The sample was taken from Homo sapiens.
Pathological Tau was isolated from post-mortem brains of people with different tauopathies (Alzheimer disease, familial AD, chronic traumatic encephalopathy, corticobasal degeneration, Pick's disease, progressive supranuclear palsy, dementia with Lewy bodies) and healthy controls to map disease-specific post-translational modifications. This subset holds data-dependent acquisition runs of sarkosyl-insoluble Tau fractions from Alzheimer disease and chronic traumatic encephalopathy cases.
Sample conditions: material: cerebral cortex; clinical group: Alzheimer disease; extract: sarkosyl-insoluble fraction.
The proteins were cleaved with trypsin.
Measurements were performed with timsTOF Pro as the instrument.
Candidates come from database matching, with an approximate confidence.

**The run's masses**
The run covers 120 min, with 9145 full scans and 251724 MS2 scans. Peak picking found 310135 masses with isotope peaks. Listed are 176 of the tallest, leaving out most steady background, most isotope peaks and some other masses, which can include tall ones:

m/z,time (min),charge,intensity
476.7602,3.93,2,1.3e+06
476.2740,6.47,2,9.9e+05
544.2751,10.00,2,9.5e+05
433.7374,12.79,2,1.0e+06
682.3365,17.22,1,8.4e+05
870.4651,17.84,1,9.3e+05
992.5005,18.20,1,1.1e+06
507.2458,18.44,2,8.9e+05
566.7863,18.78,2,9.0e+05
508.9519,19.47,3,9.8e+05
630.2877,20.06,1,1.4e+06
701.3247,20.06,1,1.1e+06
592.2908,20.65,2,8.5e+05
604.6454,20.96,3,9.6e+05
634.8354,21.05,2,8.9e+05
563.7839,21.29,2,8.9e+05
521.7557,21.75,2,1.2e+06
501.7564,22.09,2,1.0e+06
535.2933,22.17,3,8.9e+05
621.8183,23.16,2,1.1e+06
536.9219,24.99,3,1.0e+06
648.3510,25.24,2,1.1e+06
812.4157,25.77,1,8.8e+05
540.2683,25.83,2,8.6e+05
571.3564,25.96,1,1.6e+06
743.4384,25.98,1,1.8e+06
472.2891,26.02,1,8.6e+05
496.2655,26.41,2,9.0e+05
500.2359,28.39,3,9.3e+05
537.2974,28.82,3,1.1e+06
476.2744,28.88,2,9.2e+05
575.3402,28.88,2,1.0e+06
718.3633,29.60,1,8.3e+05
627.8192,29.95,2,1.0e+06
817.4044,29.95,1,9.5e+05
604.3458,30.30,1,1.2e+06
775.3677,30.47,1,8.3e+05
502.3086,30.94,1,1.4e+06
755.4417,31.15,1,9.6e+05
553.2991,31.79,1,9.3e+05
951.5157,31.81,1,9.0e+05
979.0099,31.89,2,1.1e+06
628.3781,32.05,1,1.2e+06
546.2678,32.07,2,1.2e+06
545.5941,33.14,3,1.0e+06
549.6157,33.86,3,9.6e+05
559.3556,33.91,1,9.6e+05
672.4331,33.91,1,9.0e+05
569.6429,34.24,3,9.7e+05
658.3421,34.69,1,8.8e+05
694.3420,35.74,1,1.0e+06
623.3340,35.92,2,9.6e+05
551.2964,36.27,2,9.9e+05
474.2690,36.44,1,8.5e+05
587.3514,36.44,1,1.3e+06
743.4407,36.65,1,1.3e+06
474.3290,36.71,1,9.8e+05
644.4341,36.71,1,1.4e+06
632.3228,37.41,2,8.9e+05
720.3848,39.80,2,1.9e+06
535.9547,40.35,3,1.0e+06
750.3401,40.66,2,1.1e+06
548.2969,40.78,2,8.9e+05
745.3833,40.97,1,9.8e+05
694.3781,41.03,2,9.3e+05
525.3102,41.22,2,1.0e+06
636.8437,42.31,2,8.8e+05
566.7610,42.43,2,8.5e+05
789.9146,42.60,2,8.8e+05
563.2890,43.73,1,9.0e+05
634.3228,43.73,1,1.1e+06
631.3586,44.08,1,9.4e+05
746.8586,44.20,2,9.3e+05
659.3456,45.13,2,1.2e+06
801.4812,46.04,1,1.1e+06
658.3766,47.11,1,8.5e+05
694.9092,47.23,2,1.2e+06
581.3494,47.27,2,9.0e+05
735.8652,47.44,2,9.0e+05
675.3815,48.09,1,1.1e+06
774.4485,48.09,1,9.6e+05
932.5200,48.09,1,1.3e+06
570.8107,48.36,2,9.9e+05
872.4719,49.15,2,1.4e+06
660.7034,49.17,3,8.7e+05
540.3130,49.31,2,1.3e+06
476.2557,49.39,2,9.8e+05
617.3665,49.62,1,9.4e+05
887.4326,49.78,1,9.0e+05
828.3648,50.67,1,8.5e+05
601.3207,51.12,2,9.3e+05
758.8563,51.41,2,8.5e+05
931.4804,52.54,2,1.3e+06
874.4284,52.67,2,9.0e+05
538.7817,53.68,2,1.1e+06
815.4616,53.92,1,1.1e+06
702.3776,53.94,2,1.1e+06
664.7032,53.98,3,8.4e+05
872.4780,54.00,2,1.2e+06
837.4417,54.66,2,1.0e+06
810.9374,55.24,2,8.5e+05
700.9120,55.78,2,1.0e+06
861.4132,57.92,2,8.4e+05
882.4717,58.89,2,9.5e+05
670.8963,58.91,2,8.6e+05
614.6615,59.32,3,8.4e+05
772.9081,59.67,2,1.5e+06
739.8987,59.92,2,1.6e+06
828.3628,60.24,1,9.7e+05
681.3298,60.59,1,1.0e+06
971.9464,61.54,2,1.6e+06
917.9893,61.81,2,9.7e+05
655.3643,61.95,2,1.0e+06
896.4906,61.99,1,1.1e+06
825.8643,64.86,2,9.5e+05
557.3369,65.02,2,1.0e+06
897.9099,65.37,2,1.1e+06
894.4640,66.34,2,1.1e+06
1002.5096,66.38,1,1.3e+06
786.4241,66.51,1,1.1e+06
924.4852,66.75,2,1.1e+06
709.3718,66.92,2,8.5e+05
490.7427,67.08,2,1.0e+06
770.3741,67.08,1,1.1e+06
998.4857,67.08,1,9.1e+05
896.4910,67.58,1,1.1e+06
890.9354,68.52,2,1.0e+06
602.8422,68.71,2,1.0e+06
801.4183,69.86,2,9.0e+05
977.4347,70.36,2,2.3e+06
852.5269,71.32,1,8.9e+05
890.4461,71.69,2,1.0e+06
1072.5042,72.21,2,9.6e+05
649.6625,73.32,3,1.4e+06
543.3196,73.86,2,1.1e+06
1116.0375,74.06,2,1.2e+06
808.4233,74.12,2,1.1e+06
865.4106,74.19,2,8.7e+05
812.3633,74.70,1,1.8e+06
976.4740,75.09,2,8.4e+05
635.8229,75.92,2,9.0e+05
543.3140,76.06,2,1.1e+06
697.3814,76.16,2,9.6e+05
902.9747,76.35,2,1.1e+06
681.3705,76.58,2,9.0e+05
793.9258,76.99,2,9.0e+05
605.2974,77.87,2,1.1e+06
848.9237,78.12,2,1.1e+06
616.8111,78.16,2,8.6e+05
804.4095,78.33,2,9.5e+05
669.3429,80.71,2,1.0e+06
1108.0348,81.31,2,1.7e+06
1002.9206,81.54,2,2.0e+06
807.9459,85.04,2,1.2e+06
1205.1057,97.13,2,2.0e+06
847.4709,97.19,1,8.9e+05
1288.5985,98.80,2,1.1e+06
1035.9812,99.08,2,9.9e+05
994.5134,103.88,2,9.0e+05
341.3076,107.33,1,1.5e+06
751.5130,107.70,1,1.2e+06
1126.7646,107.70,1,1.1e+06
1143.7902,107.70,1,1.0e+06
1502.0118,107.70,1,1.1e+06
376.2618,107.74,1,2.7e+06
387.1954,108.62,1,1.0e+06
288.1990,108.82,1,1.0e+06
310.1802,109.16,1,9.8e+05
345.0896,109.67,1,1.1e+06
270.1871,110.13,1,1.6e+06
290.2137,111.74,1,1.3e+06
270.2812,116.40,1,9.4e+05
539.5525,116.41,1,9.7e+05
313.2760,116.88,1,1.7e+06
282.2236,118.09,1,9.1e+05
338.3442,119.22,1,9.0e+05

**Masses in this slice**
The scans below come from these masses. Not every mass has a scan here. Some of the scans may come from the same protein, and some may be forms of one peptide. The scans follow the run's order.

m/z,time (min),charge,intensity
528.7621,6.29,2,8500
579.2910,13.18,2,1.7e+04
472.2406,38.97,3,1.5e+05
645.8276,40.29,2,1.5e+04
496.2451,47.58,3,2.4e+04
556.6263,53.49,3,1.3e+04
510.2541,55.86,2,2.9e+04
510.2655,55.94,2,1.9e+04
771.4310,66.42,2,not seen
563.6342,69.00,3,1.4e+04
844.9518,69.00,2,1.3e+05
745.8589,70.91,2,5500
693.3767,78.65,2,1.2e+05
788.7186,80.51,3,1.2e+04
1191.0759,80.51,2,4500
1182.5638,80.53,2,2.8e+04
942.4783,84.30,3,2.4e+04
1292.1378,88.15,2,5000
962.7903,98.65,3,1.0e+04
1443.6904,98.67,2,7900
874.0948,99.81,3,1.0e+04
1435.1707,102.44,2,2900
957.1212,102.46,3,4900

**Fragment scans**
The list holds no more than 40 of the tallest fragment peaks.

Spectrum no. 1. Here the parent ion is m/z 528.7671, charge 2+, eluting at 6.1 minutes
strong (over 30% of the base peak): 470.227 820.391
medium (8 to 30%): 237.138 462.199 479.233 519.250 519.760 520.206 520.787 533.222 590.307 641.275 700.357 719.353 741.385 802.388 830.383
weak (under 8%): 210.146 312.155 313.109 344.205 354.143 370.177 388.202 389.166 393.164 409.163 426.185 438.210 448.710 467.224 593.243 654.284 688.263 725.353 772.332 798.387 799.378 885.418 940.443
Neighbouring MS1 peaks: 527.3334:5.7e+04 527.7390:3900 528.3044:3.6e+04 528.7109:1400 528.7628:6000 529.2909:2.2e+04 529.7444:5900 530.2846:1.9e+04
Top hit: VHTEWTQR
Confidence: 98%
Runners-up: nothing close
Ion assignments:
590.307  y4
719.353  y5
820.391  y6
479.233  y7++
237.138  b2
467.224  b4
802.388  y6-H2O
940.443  y7-NH3
470.227  y7-H2O++
519.760  precursor-H2O++

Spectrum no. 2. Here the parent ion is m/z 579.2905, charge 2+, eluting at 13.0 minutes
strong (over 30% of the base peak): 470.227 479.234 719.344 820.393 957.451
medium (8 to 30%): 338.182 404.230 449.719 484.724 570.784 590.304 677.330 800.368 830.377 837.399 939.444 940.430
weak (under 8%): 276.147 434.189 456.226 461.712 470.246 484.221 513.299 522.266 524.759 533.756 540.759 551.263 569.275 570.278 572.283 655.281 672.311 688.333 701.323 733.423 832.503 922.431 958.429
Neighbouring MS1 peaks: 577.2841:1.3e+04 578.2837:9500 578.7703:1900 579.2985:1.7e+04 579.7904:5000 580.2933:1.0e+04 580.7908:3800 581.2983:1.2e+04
Relative to scan 1, the neutral mass is about 101.05 Da heavier. Shared peaks include scan 1's y4, y5, y6 and y7++. Moved by the same mass: that scan's b2 to 338.182 (b3 here).
Top hit: TVHTEWTQR
Confidence: 99%
Runners-up: nothing close
Ion assignments:
590.304  y4
719.344  y5
820.393  y6
957.451  y7
479.234  y7++
338.182  b3
939.444  y7-H2O
940.430  y7-NH3
470.227  y7-H2O++
570.278  precursor-H2O++

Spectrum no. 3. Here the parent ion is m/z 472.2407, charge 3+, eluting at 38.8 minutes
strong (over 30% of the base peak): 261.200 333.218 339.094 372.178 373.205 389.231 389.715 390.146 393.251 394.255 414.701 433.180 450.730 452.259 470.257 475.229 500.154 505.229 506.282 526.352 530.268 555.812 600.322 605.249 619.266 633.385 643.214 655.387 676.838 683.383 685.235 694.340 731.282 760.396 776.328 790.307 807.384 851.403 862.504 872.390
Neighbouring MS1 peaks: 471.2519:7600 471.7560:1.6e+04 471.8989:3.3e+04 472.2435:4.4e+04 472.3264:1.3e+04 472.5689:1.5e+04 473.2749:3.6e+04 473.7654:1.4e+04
Top hit: no peptide assigned

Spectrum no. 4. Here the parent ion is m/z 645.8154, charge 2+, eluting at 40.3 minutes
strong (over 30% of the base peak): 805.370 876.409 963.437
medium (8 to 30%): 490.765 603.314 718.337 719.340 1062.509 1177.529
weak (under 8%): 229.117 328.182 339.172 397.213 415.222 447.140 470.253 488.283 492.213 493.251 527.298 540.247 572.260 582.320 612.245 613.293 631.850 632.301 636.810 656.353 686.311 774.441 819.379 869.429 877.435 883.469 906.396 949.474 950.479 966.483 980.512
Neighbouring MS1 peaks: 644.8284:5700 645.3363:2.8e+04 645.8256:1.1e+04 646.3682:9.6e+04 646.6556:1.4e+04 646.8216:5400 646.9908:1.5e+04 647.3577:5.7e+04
Top hit: LDVSASDDEIAR
Confidence: 99%
Runners-up: nothing close
Ion assignments:
488.283  y4
603.314  y5
718.337  y6
805.370  y7
876.409  y8
963.437  y9
1062.509  y10
1177.529  y11
229.117  b2
328.182  b3
415.222  b4
397.213  b4-H2O
636.810  precursor-H2O++
447.140  SDDE internal

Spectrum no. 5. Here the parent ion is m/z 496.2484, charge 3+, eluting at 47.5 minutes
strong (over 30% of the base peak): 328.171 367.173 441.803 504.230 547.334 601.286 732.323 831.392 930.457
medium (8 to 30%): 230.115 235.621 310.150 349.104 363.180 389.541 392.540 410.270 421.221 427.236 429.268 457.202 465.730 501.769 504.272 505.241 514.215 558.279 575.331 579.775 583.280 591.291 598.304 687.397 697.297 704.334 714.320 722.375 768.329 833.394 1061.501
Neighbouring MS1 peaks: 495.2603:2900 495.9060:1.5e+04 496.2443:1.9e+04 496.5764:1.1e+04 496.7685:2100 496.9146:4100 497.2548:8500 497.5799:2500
Top hit: TQVPMVVMPHGGPH
Confidence: 99%
Runners-up: nothing close
Ion assignments:
310.150  y3
367.173  y4
504.230  y5
601.286  y6
732.323  y7
831.392  y8
930.457  y9
465.730  y9++
1061.501  y10
579.775  y11++
230.115  b2
328.171  VPM internal
427.236  VPMV internal
558.279  PMVVM internal

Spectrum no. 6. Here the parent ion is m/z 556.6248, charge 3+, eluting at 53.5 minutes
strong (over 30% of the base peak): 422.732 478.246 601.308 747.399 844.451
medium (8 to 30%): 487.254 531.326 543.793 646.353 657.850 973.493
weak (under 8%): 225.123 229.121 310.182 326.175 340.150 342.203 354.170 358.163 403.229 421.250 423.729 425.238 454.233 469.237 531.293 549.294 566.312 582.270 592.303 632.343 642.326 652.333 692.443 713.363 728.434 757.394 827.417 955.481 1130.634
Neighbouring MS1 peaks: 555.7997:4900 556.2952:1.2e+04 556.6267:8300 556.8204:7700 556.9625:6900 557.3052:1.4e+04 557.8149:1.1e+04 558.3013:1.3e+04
Top hit: (-18.01)-EIEIDIEPTDKVER
Confidence: 70%
Runners-up: nothing close
Ion assignments:
403.229  y3
531.326  y4
646.353  y5
747.399  y6
844.451  y7
422.732  y7++
973.493  y8
487.254  y8++
543.793  y9++
601.308  y10++
657.850  y11++
225.123  b2
354.170  b3
582.270  b5
827.417  y7-NH3
955.481  y8-H2O
478.246  y8-H2O++
592.303  y10-H2O++
713.363  y12-H2O++
326.175  a3
340.150  EID-H2O internal
342.203  IDI internal
358.163  EID internal

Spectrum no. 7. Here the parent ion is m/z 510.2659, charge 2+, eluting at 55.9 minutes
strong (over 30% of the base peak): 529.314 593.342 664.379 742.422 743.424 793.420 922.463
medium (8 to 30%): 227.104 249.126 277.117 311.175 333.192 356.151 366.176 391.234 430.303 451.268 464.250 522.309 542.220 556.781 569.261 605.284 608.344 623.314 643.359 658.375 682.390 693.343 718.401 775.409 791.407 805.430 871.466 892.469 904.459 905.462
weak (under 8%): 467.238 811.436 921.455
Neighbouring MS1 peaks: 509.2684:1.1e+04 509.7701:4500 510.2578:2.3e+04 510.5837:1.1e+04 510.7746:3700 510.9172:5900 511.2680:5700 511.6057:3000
Top hit: PEEAAALYR
Confidence: 99%
Runners-up: nothing close
Ion assignments:
451.268  y3
522.309  y4
593.342  y5
664.379  y6
793.420  y7
922.463  y8
227.104  b2
356.151  b3
569.261  b6
775.409  y7-H2O
904.459  y8-H2O
905.462  y8-H2O 13C

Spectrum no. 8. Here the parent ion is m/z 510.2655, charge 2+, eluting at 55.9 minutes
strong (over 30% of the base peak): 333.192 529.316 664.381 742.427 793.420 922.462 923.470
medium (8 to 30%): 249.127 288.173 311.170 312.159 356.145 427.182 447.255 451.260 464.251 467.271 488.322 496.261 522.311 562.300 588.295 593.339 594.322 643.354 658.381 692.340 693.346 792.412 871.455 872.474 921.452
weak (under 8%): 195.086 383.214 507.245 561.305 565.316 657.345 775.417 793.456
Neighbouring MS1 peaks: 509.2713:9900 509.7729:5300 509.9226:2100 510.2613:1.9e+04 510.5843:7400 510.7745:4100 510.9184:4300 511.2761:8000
The same precursor as scan 7 and at about the same time. The peaks in common include scan 7's b3, y5, y6, y7 and y8.
Top hit: PEEAAALYR
Confidence: 99%
Runners-up: nothing close
Ion assignments:
593.339  y5
664.381  y6
793.420  y7
922.462  y8
356.145  b3
427.182  b4
775.417  y7-H2O
923.470  y8 13C

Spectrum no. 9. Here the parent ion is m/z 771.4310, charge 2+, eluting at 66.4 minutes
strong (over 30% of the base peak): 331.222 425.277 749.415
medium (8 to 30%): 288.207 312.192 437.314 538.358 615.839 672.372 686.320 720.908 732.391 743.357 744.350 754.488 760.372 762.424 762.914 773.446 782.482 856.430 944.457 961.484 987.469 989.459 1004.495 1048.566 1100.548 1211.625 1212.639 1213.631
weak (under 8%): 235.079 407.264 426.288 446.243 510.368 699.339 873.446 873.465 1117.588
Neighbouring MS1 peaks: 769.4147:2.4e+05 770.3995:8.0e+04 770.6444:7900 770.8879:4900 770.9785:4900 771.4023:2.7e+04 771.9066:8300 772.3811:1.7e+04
Top hit: TPLLLMLGQEDRR
Confidence: 99%
Runners-up: nothing close
Ion assignments:
331.222  y2
446.243  y3
760.372  y6
873.446  y7
1004.495  y8
1117.588  y9
615.839  y10++
672.372  y11++
720.908  y12++
312.192  b3
425.277  b4
538.358  b5
782.482  b7
1211.625  b11
686.320  y5-NH3
743.357  y6-NH3
856.430  y7-NH3
987.469  y8-NH3
1100.548  y9-NH3
1212.639  y10-H2O
1213.631  y10-NH3
407.264  b4-H2O
510.368  a5
754.488  a7
762.424  precursor-H2O++
762.914  precursor-NH3++
437.314  PLLL internal

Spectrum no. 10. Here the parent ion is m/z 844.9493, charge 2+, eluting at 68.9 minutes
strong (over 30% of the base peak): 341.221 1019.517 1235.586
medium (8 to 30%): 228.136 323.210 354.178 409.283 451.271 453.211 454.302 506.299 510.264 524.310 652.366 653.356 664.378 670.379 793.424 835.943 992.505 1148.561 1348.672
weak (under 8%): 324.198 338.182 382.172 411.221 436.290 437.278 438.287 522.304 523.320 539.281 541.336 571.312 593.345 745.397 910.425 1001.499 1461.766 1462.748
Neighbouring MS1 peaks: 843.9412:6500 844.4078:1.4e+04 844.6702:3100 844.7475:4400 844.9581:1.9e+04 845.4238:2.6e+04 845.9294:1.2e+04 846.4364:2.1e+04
Against scan 7, the neutral mass is about 669.37 Da heavier. The peaks in common include scan 7's y3, y4, y5, y6 and y7.
Top hit: QVLLSEPEEAAALYR
Confidence: 99%
Runners-up: nothing close
Ion assignments:
338.182  y2
451.271  y3
522.304  y4
593.345  y5
664.378  y6
793.424  y7
1019.517  y9
510.264  y9++
1148.561  y10
1235.586  y11
1348.672  y12
1461.766  y13
228.136  b2
341.221  b3
454.302  b4
541.336  b5
670.379  b6
1001.499  y9-H2O
323.210  b3-H2O
324.198  b3-NH3
436.290  b4-H2O
437.278  b4-NH3
523.320  b5-H2O
524.310  b5-NH3
652.366  b6-H2O
653.356  b6-NH3
835.943  precursor-H2O++

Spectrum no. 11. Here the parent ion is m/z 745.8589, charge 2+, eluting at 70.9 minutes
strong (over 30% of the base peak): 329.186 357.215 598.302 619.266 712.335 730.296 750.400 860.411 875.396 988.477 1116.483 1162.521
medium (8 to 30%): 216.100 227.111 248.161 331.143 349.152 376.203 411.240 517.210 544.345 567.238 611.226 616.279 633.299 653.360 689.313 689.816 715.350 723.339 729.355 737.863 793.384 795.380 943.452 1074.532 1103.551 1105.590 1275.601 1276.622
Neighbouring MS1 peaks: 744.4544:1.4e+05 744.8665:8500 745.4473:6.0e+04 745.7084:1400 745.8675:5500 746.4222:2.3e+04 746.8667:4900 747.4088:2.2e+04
Top hit: SQLC(+71.04)LYDWYTK
Confidence: 99%
Runners-up: nothing close
Ion assignments:
248.161  y2
712.335  y5
875.396  y6
988.477  y7
1162.521  y8
1275.601  y9
216.100  b2
329.186  b3
598.302  b5-H2O

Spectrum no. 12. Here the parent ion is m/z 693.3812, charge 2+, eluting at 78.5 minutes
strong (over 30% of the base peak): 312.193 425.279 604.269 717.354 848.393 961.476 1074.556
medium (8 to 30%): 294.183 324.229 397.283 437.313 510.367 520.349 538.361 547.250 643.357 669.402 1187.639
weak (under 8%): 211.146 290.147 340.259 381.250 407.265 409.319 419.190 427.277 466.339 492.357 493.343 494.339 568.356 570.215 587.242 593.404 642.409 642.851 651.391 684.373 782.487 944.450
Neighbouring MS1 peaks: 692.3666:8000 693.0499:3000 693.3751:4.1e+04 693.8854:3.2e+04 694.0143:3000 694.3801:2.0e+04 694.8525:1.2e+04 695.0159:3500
Relative to scan 9, this peptide measures about 156.10 Da lighter. The peaks in common include scan 9's b3, b4, b5 and b7. Moved by the same mass: scan 9's y3 to 290.147 (y2 here), y6 to 604.269 (y5 here), y7 to 717.354 (y6 here), y8 to 848.393 (y7 here), y9 to 961.476 (y8 here).
Top hit: TPLLLMLGQEDR
Confidence: 99%
Runners-up: nothing close
Ion assignments:
290.147  y2
419.190  y3
547.250  y4
604.269  y5
717.354  y6
848.393  y7
961.476  y8
1074.556  y9
1187.639  y10
642.851  y11++
312.193  b3
425.279  b4
538.361  b5
669.402  b6
782.487  b7
587.242  y5-NH3
944.450  y8-NH3
294.183  b3-H2O
407.265  b4-H2O
520.349  b5-H2O
651.391  b6-H2O
397.283  a4
510.367  a5
684.373  precursor-H2O++
211.146  PL internal
324.229  PLL internal
340.259  LLL internal
437.313  PLLL internal
568.356  PLLLM internal

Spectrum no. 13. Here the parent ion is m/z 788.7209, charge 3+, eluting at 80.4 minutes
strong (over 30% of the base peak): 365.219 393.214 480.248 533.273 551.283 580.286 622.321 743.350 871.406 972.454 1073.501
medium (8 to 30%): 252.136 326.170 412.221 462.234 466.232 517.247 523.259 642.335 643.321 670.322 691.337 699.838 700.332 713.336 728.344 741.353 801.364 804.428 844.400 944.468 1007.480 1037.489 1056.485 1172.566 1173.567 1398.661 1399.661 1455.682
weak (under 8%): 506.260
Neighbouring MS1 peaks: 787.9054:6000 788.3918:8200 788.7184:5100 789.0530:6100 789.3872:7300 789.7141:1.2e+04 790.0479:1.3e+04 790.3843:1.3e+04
Top hit: (-17.03)-QPALSAAC(+71.04)LGPEVTTQYGGQYR
Confidence: 99%
Runners-up: nothing close
Ion assignments:
466.232  y3
523.259  y4
580.286  y5
743.350  y6
871.406  y7
972.454  y8
1073.501  y9
1172.566  y10
1398.661  y12
699.838  y12++
1455.682  y13
728.344  y13++
393.214  b4
480.248  b5
551.283  b6
622.321  b7
1056.485  y9-NH3
462.234  b5-H2O
533.273  b6-H2O
252.136  a3
365.219  a4
326.170  PEV internal
1173.567  y10 13C
1399.661  y12 13C

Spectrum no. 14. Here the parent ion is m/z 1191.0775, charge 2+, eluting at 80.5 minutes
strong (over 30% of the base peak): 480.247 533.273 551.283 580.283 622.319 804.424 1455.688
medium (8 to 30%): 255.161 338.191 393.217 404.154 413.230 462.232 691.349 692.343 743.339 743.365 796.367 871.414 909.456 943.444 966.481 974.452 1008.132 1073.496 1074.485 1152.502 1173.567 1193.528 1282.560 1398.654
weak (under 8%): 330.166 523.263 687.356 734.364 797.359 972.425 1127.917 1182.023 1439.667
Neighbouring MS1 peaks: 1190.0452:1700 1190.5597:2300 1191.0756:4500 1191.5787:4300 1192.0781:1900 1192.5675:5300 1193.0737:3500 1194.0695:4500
Relative to scan 13, this peptide measures about 17.00 Da heavier. Shared peaks include scan 13's y4, y5, y6, y7, y9, y12 and y13.
Top hit: QPALSAAC(+71.04)LGPEVTTQYGGQYR
Confidence: 90%
Runners-up: nothing close
Ion assignments:
523.263  y4
580.283  y5
743.339  y6
871.414  y7
1073.496  y9
1398.654  y12
1455.688  y13
393.217  b4-NH3
480.247  b5-NH3
551.283  b6-NH3
622.319  b7-NH3
796.367  b8-NH3
909.456  b9-NH3
966.481  b10-NH3
330.166  EVT internal

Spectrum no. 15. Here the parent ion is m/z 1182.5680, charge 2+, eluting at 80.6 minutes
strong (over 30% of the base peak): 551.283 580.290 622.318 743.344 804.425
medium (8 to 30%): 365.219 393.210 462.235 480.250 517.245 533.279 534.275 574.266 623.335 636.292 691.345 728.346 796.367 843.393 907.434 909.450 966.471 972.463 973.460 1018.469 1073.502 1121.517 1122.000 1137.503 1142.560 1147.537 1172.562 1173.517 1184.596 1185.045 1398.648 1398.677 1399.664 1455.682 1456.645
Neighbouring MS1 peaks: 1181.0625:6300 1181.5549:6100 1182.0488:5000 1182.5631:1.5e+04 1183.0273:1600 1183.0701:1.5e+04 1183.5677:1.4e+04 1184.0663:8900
Same neutral mass as scan 13, in a different charge state and at about the same time. Recurring here: that scan's y5, y6, y8, y9, y10, y12, y13 and y13++.
Top hit: (-17.03)-QPALSAAC(+71.04)LGPEVTTQYGGQYR
Confidence: 99%
Runners-up: nothing close
Ion assignments:
580.290  y5
743.344  y6
972.463  y8
1073.502  y9
1172.562  y10
1398.677  y12
1455.682  y13
728.346  y13++
907.434  y16++
393.210  b4
480.250  b5
551.283  b6
622.318  b7
796.367  b8
909.450  b9
966.471  b10
462.235  b5-H2O
533.279  b6-H2O
365.219  a4

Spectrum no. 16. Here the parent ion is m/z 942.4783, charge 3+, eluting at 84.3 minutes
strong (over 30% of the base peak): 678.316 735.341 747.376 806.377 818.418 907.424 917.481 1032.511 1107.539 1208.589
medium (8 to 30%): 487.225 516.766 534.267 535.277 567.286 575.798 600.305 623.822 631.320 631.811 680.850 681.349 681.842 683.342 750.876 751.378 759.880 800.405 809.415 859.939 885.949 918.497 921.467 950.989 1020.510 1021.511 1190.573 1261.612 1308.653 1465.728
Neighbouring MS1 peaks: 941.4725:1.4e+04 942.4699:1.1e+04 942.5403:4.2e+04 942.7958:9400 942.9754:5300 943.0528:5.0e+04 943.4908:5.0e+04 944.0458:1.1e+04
Top hit: SRQDLFAVDTQVGTVTSLTAGGSGGSWK
Confidence: 99%
Runners-up: nothing close
Ion assignments:
534.267  y5
678.316  y7
735.341  y8
806.377  y9
907.424  y10
1020.510  y11
1107.539  y12
1208.589  y13
1465.728  y16
487.225  b4
600.305  b5
747.376  b6
818.418  b7
917.481  b8
1032.511  b9
567.286  b10++
1261.612  b11
680.850  b12++
759.880  b14++
809.415  b15++
859.939  b16++
1190.573  y13-H2O
800.405  b7-H2O
750.876  b14-H2O++
950.989  b18-H2O++
681.349  b12++ 13C
751.378  b14-H2O++ 13C
1021.511  y11 13C

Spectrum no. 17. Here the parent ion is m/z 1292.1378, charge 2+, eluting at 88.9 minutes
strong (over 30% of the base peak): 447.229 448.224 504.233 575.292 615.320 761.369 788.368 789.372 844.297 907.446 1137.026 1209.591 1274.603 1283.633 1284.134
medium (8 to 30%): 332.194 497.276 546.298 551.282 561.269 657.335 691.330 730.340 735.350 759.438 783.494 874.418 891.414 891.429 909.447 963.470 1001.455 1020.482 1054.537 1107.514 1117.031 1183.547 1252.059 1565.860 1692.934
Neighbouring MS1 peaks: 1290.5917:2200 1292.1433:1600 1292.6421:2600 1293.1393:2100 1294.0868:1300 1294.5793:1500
Top hit: unidentified

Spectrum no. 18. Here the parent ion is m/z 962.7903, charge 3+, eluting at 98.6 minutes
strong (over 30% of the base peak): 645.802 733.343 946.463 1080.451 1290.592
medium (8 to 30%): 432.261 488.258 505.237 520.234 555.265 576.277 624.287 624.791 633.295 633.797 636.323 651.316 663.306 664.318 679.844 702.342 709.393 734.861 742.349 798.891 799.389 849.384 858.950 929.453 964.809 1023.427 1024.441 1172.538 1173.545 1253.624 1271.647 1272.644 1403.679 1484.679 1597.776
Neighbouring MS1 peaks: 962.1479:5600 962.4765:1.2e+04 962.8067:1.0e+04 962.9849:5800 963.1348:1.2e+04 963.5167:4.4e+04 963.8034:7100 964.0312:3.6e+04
Top hit: QLGENFSGIYC(+71.04)SLLPLGC(+71.04)WSADSQR
Confidence: 90%
Runners-up: nothing close
Ion assignments:
505.237  y4
576.277  y5
663.306  y6
849.384  y7
1023.427  y8
1080.451  y9
1290.592  y11
645.802  y11++
1403.679  y12
702.342  y12++
946.463  b9
488.258  C(+71.04)SLL internal

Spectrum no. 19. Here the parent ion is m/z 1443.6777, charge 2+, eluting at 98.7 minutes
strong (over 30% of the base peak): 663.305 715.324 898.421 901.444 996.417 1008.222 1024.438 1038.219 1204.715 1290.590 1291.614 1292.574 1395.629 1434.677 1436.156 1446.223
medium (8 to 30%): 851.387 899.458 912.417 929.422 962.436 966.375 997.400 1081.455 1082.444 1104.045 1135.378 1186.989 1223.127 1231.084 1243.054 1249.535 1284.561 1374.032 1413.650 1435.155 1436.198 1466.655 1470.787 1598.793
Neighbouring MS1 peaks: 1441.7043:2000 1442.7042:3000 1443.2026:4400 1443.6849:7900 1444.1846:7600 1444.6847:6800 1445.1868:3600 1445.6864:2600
Top hit: QLGENFSGIYC(+71.04)SLLPLGC(+71.04)WSADSQR
Confidence: 60%
Runners-up: nothing close
Ion assignments:
663.305  y6
1290.590  y11
962.436  y16-NH3++
929.422  b9-NH3
1466.655  b13-NH3
1434.677  precursor-H2O++
1435.155  precursor-NH3++
715.324  PLGC(+71.04)WS internal

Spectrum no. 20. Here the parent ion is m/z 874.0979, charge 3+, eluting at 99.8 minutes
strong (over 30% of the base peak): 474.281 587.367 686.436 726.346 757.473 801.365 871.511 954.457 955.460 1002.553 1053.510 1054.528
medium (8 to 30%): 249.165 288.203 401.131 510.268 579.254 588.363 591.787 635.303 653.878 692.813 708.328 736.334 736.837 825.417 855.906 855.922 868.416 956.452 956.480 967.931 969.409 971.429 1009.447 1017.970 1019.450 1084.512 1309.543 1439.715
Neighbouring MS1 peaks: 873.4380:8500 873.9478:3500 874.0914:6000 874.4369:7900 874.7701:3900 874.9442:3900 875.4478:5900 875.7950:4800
Top hit: STHALSEVEVESDSFMNAVLWLR
Confidence: 99%
Runners-up: nothing close
Ion assignments:
288.203  y2
474.281  y3
587.367  y4
686.436  y5
757.473  y6
871.511  y7
1002.553  y8
510.268  b5
726.346  b7
825.417  b8
954.457  b9
1053.510  b10
591.787  b11++
635.303  b12++
692.813  b13++
736.334  b14++
967.931  b18++
708.328  b7-H2O
868.416  precursor-NH3+++
955.460  b9 13C

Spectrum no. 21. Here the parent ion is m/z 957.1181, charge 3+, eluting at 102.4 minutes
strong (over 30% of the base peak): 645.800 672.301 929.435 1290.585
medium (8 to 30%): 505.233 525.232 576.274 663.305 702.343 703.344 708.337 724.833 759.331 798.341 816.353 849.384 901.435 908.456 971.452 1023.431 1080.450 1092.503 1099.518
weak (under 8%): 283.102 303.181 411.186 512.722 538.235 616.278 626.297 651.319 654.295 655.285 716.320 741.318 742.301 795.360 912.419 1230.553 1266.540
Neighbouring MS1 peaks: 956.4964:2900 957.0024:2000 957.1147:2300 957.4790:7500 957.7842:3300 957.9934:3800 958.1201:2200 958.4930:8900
Relative to scan 18, the neutral mass is about 17.02 Da lighter. Shared peaks include scan 18's y5, y6, y7, y8, y9, y11, y11++ and y12++. Shifted by that mass: scan 18's b9 to 929.435.
Top hit: (-17.03)-QLGENFSGIYC(+71.04)SLLPLGC(+71.04)WSADSQR
Confidence: 99%
Runners-up: nothing close
Ion assignments:
303.181  y2
505.233  y4
576.274  y5
663.305  y6
849.384  y7
1023.431  y8
1080.450  y9
1290.585  y11
645.800  y11++
702.343  y12++
1099.518  y19++
411.186  b4
525.232  b5
672.301  b6
759.331  b7
816.353  b8
929.435  b9
1092.503  b10
1266.540  b11
654.295  b6-H2O
741.318  b7-H2O
742.301  b7-NH3
798.341  b8-H2O
912.419  b9-NH3
538.235  IYC(+71.04)S internal

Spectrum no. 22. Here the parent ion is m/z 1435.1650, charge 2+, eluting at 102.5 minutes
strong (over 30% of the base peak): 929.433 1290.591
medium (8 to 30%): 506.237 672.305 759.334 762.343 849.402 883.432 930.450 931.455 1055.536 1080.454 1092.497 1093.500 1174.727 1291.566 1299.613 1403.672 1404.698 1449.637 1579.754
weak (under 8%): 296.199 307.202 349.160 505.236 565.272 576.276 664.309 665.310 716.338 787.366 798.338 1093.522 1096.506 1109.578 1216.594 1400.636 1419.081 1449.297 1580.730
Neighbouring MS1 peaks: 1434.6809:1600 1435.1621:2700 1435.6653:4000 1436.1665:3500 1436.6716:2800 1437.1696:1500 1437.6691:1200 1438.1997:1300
The same neutral mass as scan 21, in a different charge state and at about the same time. Recurring here: that scan's b6, b7, b9, b10, y4, y5, y9 and y11.
Top hit: (-17.03)-QLGENFSGIYC(+71.04)SLLPLGC(+71.04)WSADSQR
Confidence: 90%
Runners-up: nothing close
Ion assignments:
505.236  y4
576.276  y5
1080.454  y9
1290.591  y11
1403.672  y12
672.305  b6
759.334  b7
929.433  b9
1092.497  b10
1579.754  b14
798.338  b8-H2O
1449.637  b13-NH3

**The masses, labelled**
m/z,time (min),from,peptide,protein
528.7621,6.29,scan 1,VHTEWTQR,APEH
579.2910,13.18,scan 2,TVHTEWTQR,APEH
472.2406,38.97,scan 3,not assigned,-
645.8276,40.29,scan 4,LDVSASDDEIAR,APEH
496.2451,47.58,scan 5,TQVPMVVMPHGGPH,APEH
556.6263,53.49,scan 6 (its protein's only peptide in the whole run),(-18.01)-EIEIDIEPTDKVER (uncertain),"NEDD8, if the peptide is right (rests on one peptide)"
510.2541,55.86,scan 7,PEEAAALYR,APEH
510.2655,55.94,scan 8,PEEAAALYR,APEH
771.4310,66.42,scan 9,TPLLLMLGQEDRR,APEH
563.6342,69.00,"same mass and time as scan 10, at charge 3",QVLLSEPEEAAALYR,APEH
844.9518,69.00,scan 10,QVLLSEPEEAAALYR,APEH
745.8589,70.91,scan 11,SQLC(+71.04)LYDWYTK,APEH
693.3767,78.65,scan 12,TPLLLMLGQEDR,APEH
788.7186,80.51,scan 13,(-17.03)-QPALSAAC(+71.04)LGPEVTTQYGGQYR,APEH
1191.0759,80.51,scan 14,QPALSAAC(+71.04)LGPEVTTQYGGQYR,APEH
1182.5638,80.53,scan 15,(-17.03)-QPALSAAC(+71.04)LGPEVTTQYGGQYR,APEH
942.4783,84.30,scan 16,SRQDLFAVDTQVGTVTSLTAGGSGGSWK,APEH
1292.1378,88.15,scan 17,not assigned,-
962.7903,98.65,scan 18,QLGENFSGIYC(+71.04)SLLPLGC(+71.04)WSADSQR,APEH
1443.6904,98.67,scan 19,QLGENFSGIYC(+71.04)SLLPLGC(+71.04)WSADSQR (uncertain),"APEH, if the peptide is right"
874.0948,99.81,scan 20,STHALSEVEVESDSFMNAVLWLR,APEH
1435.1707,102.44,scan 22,(-17.03)-QLGENFSGIYC(+71.04)SLLPLGC(+71.04)WSADSQR,APEH
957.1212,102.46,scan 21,(-17.03)-QLGENFSGIYC(+71.04)SLLPLGC(+71.04)WSADSQR,APEH

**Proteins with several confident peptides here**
- Scans 1, 2, 4, 5, 7, 8, 9, 10, 11, 12, 13, 14, 15, 16, 18, 20, 21 and 22: 13 peptides of Acylamino-acid-releasing enzyme (APEH, P13798). These scans cover residues 4-18, 23-53, 182-193, 329-339, 351-375, 384-411, 498-511, 665-677 and 705-727 of its 732 residues. Scan 19 may belong here too.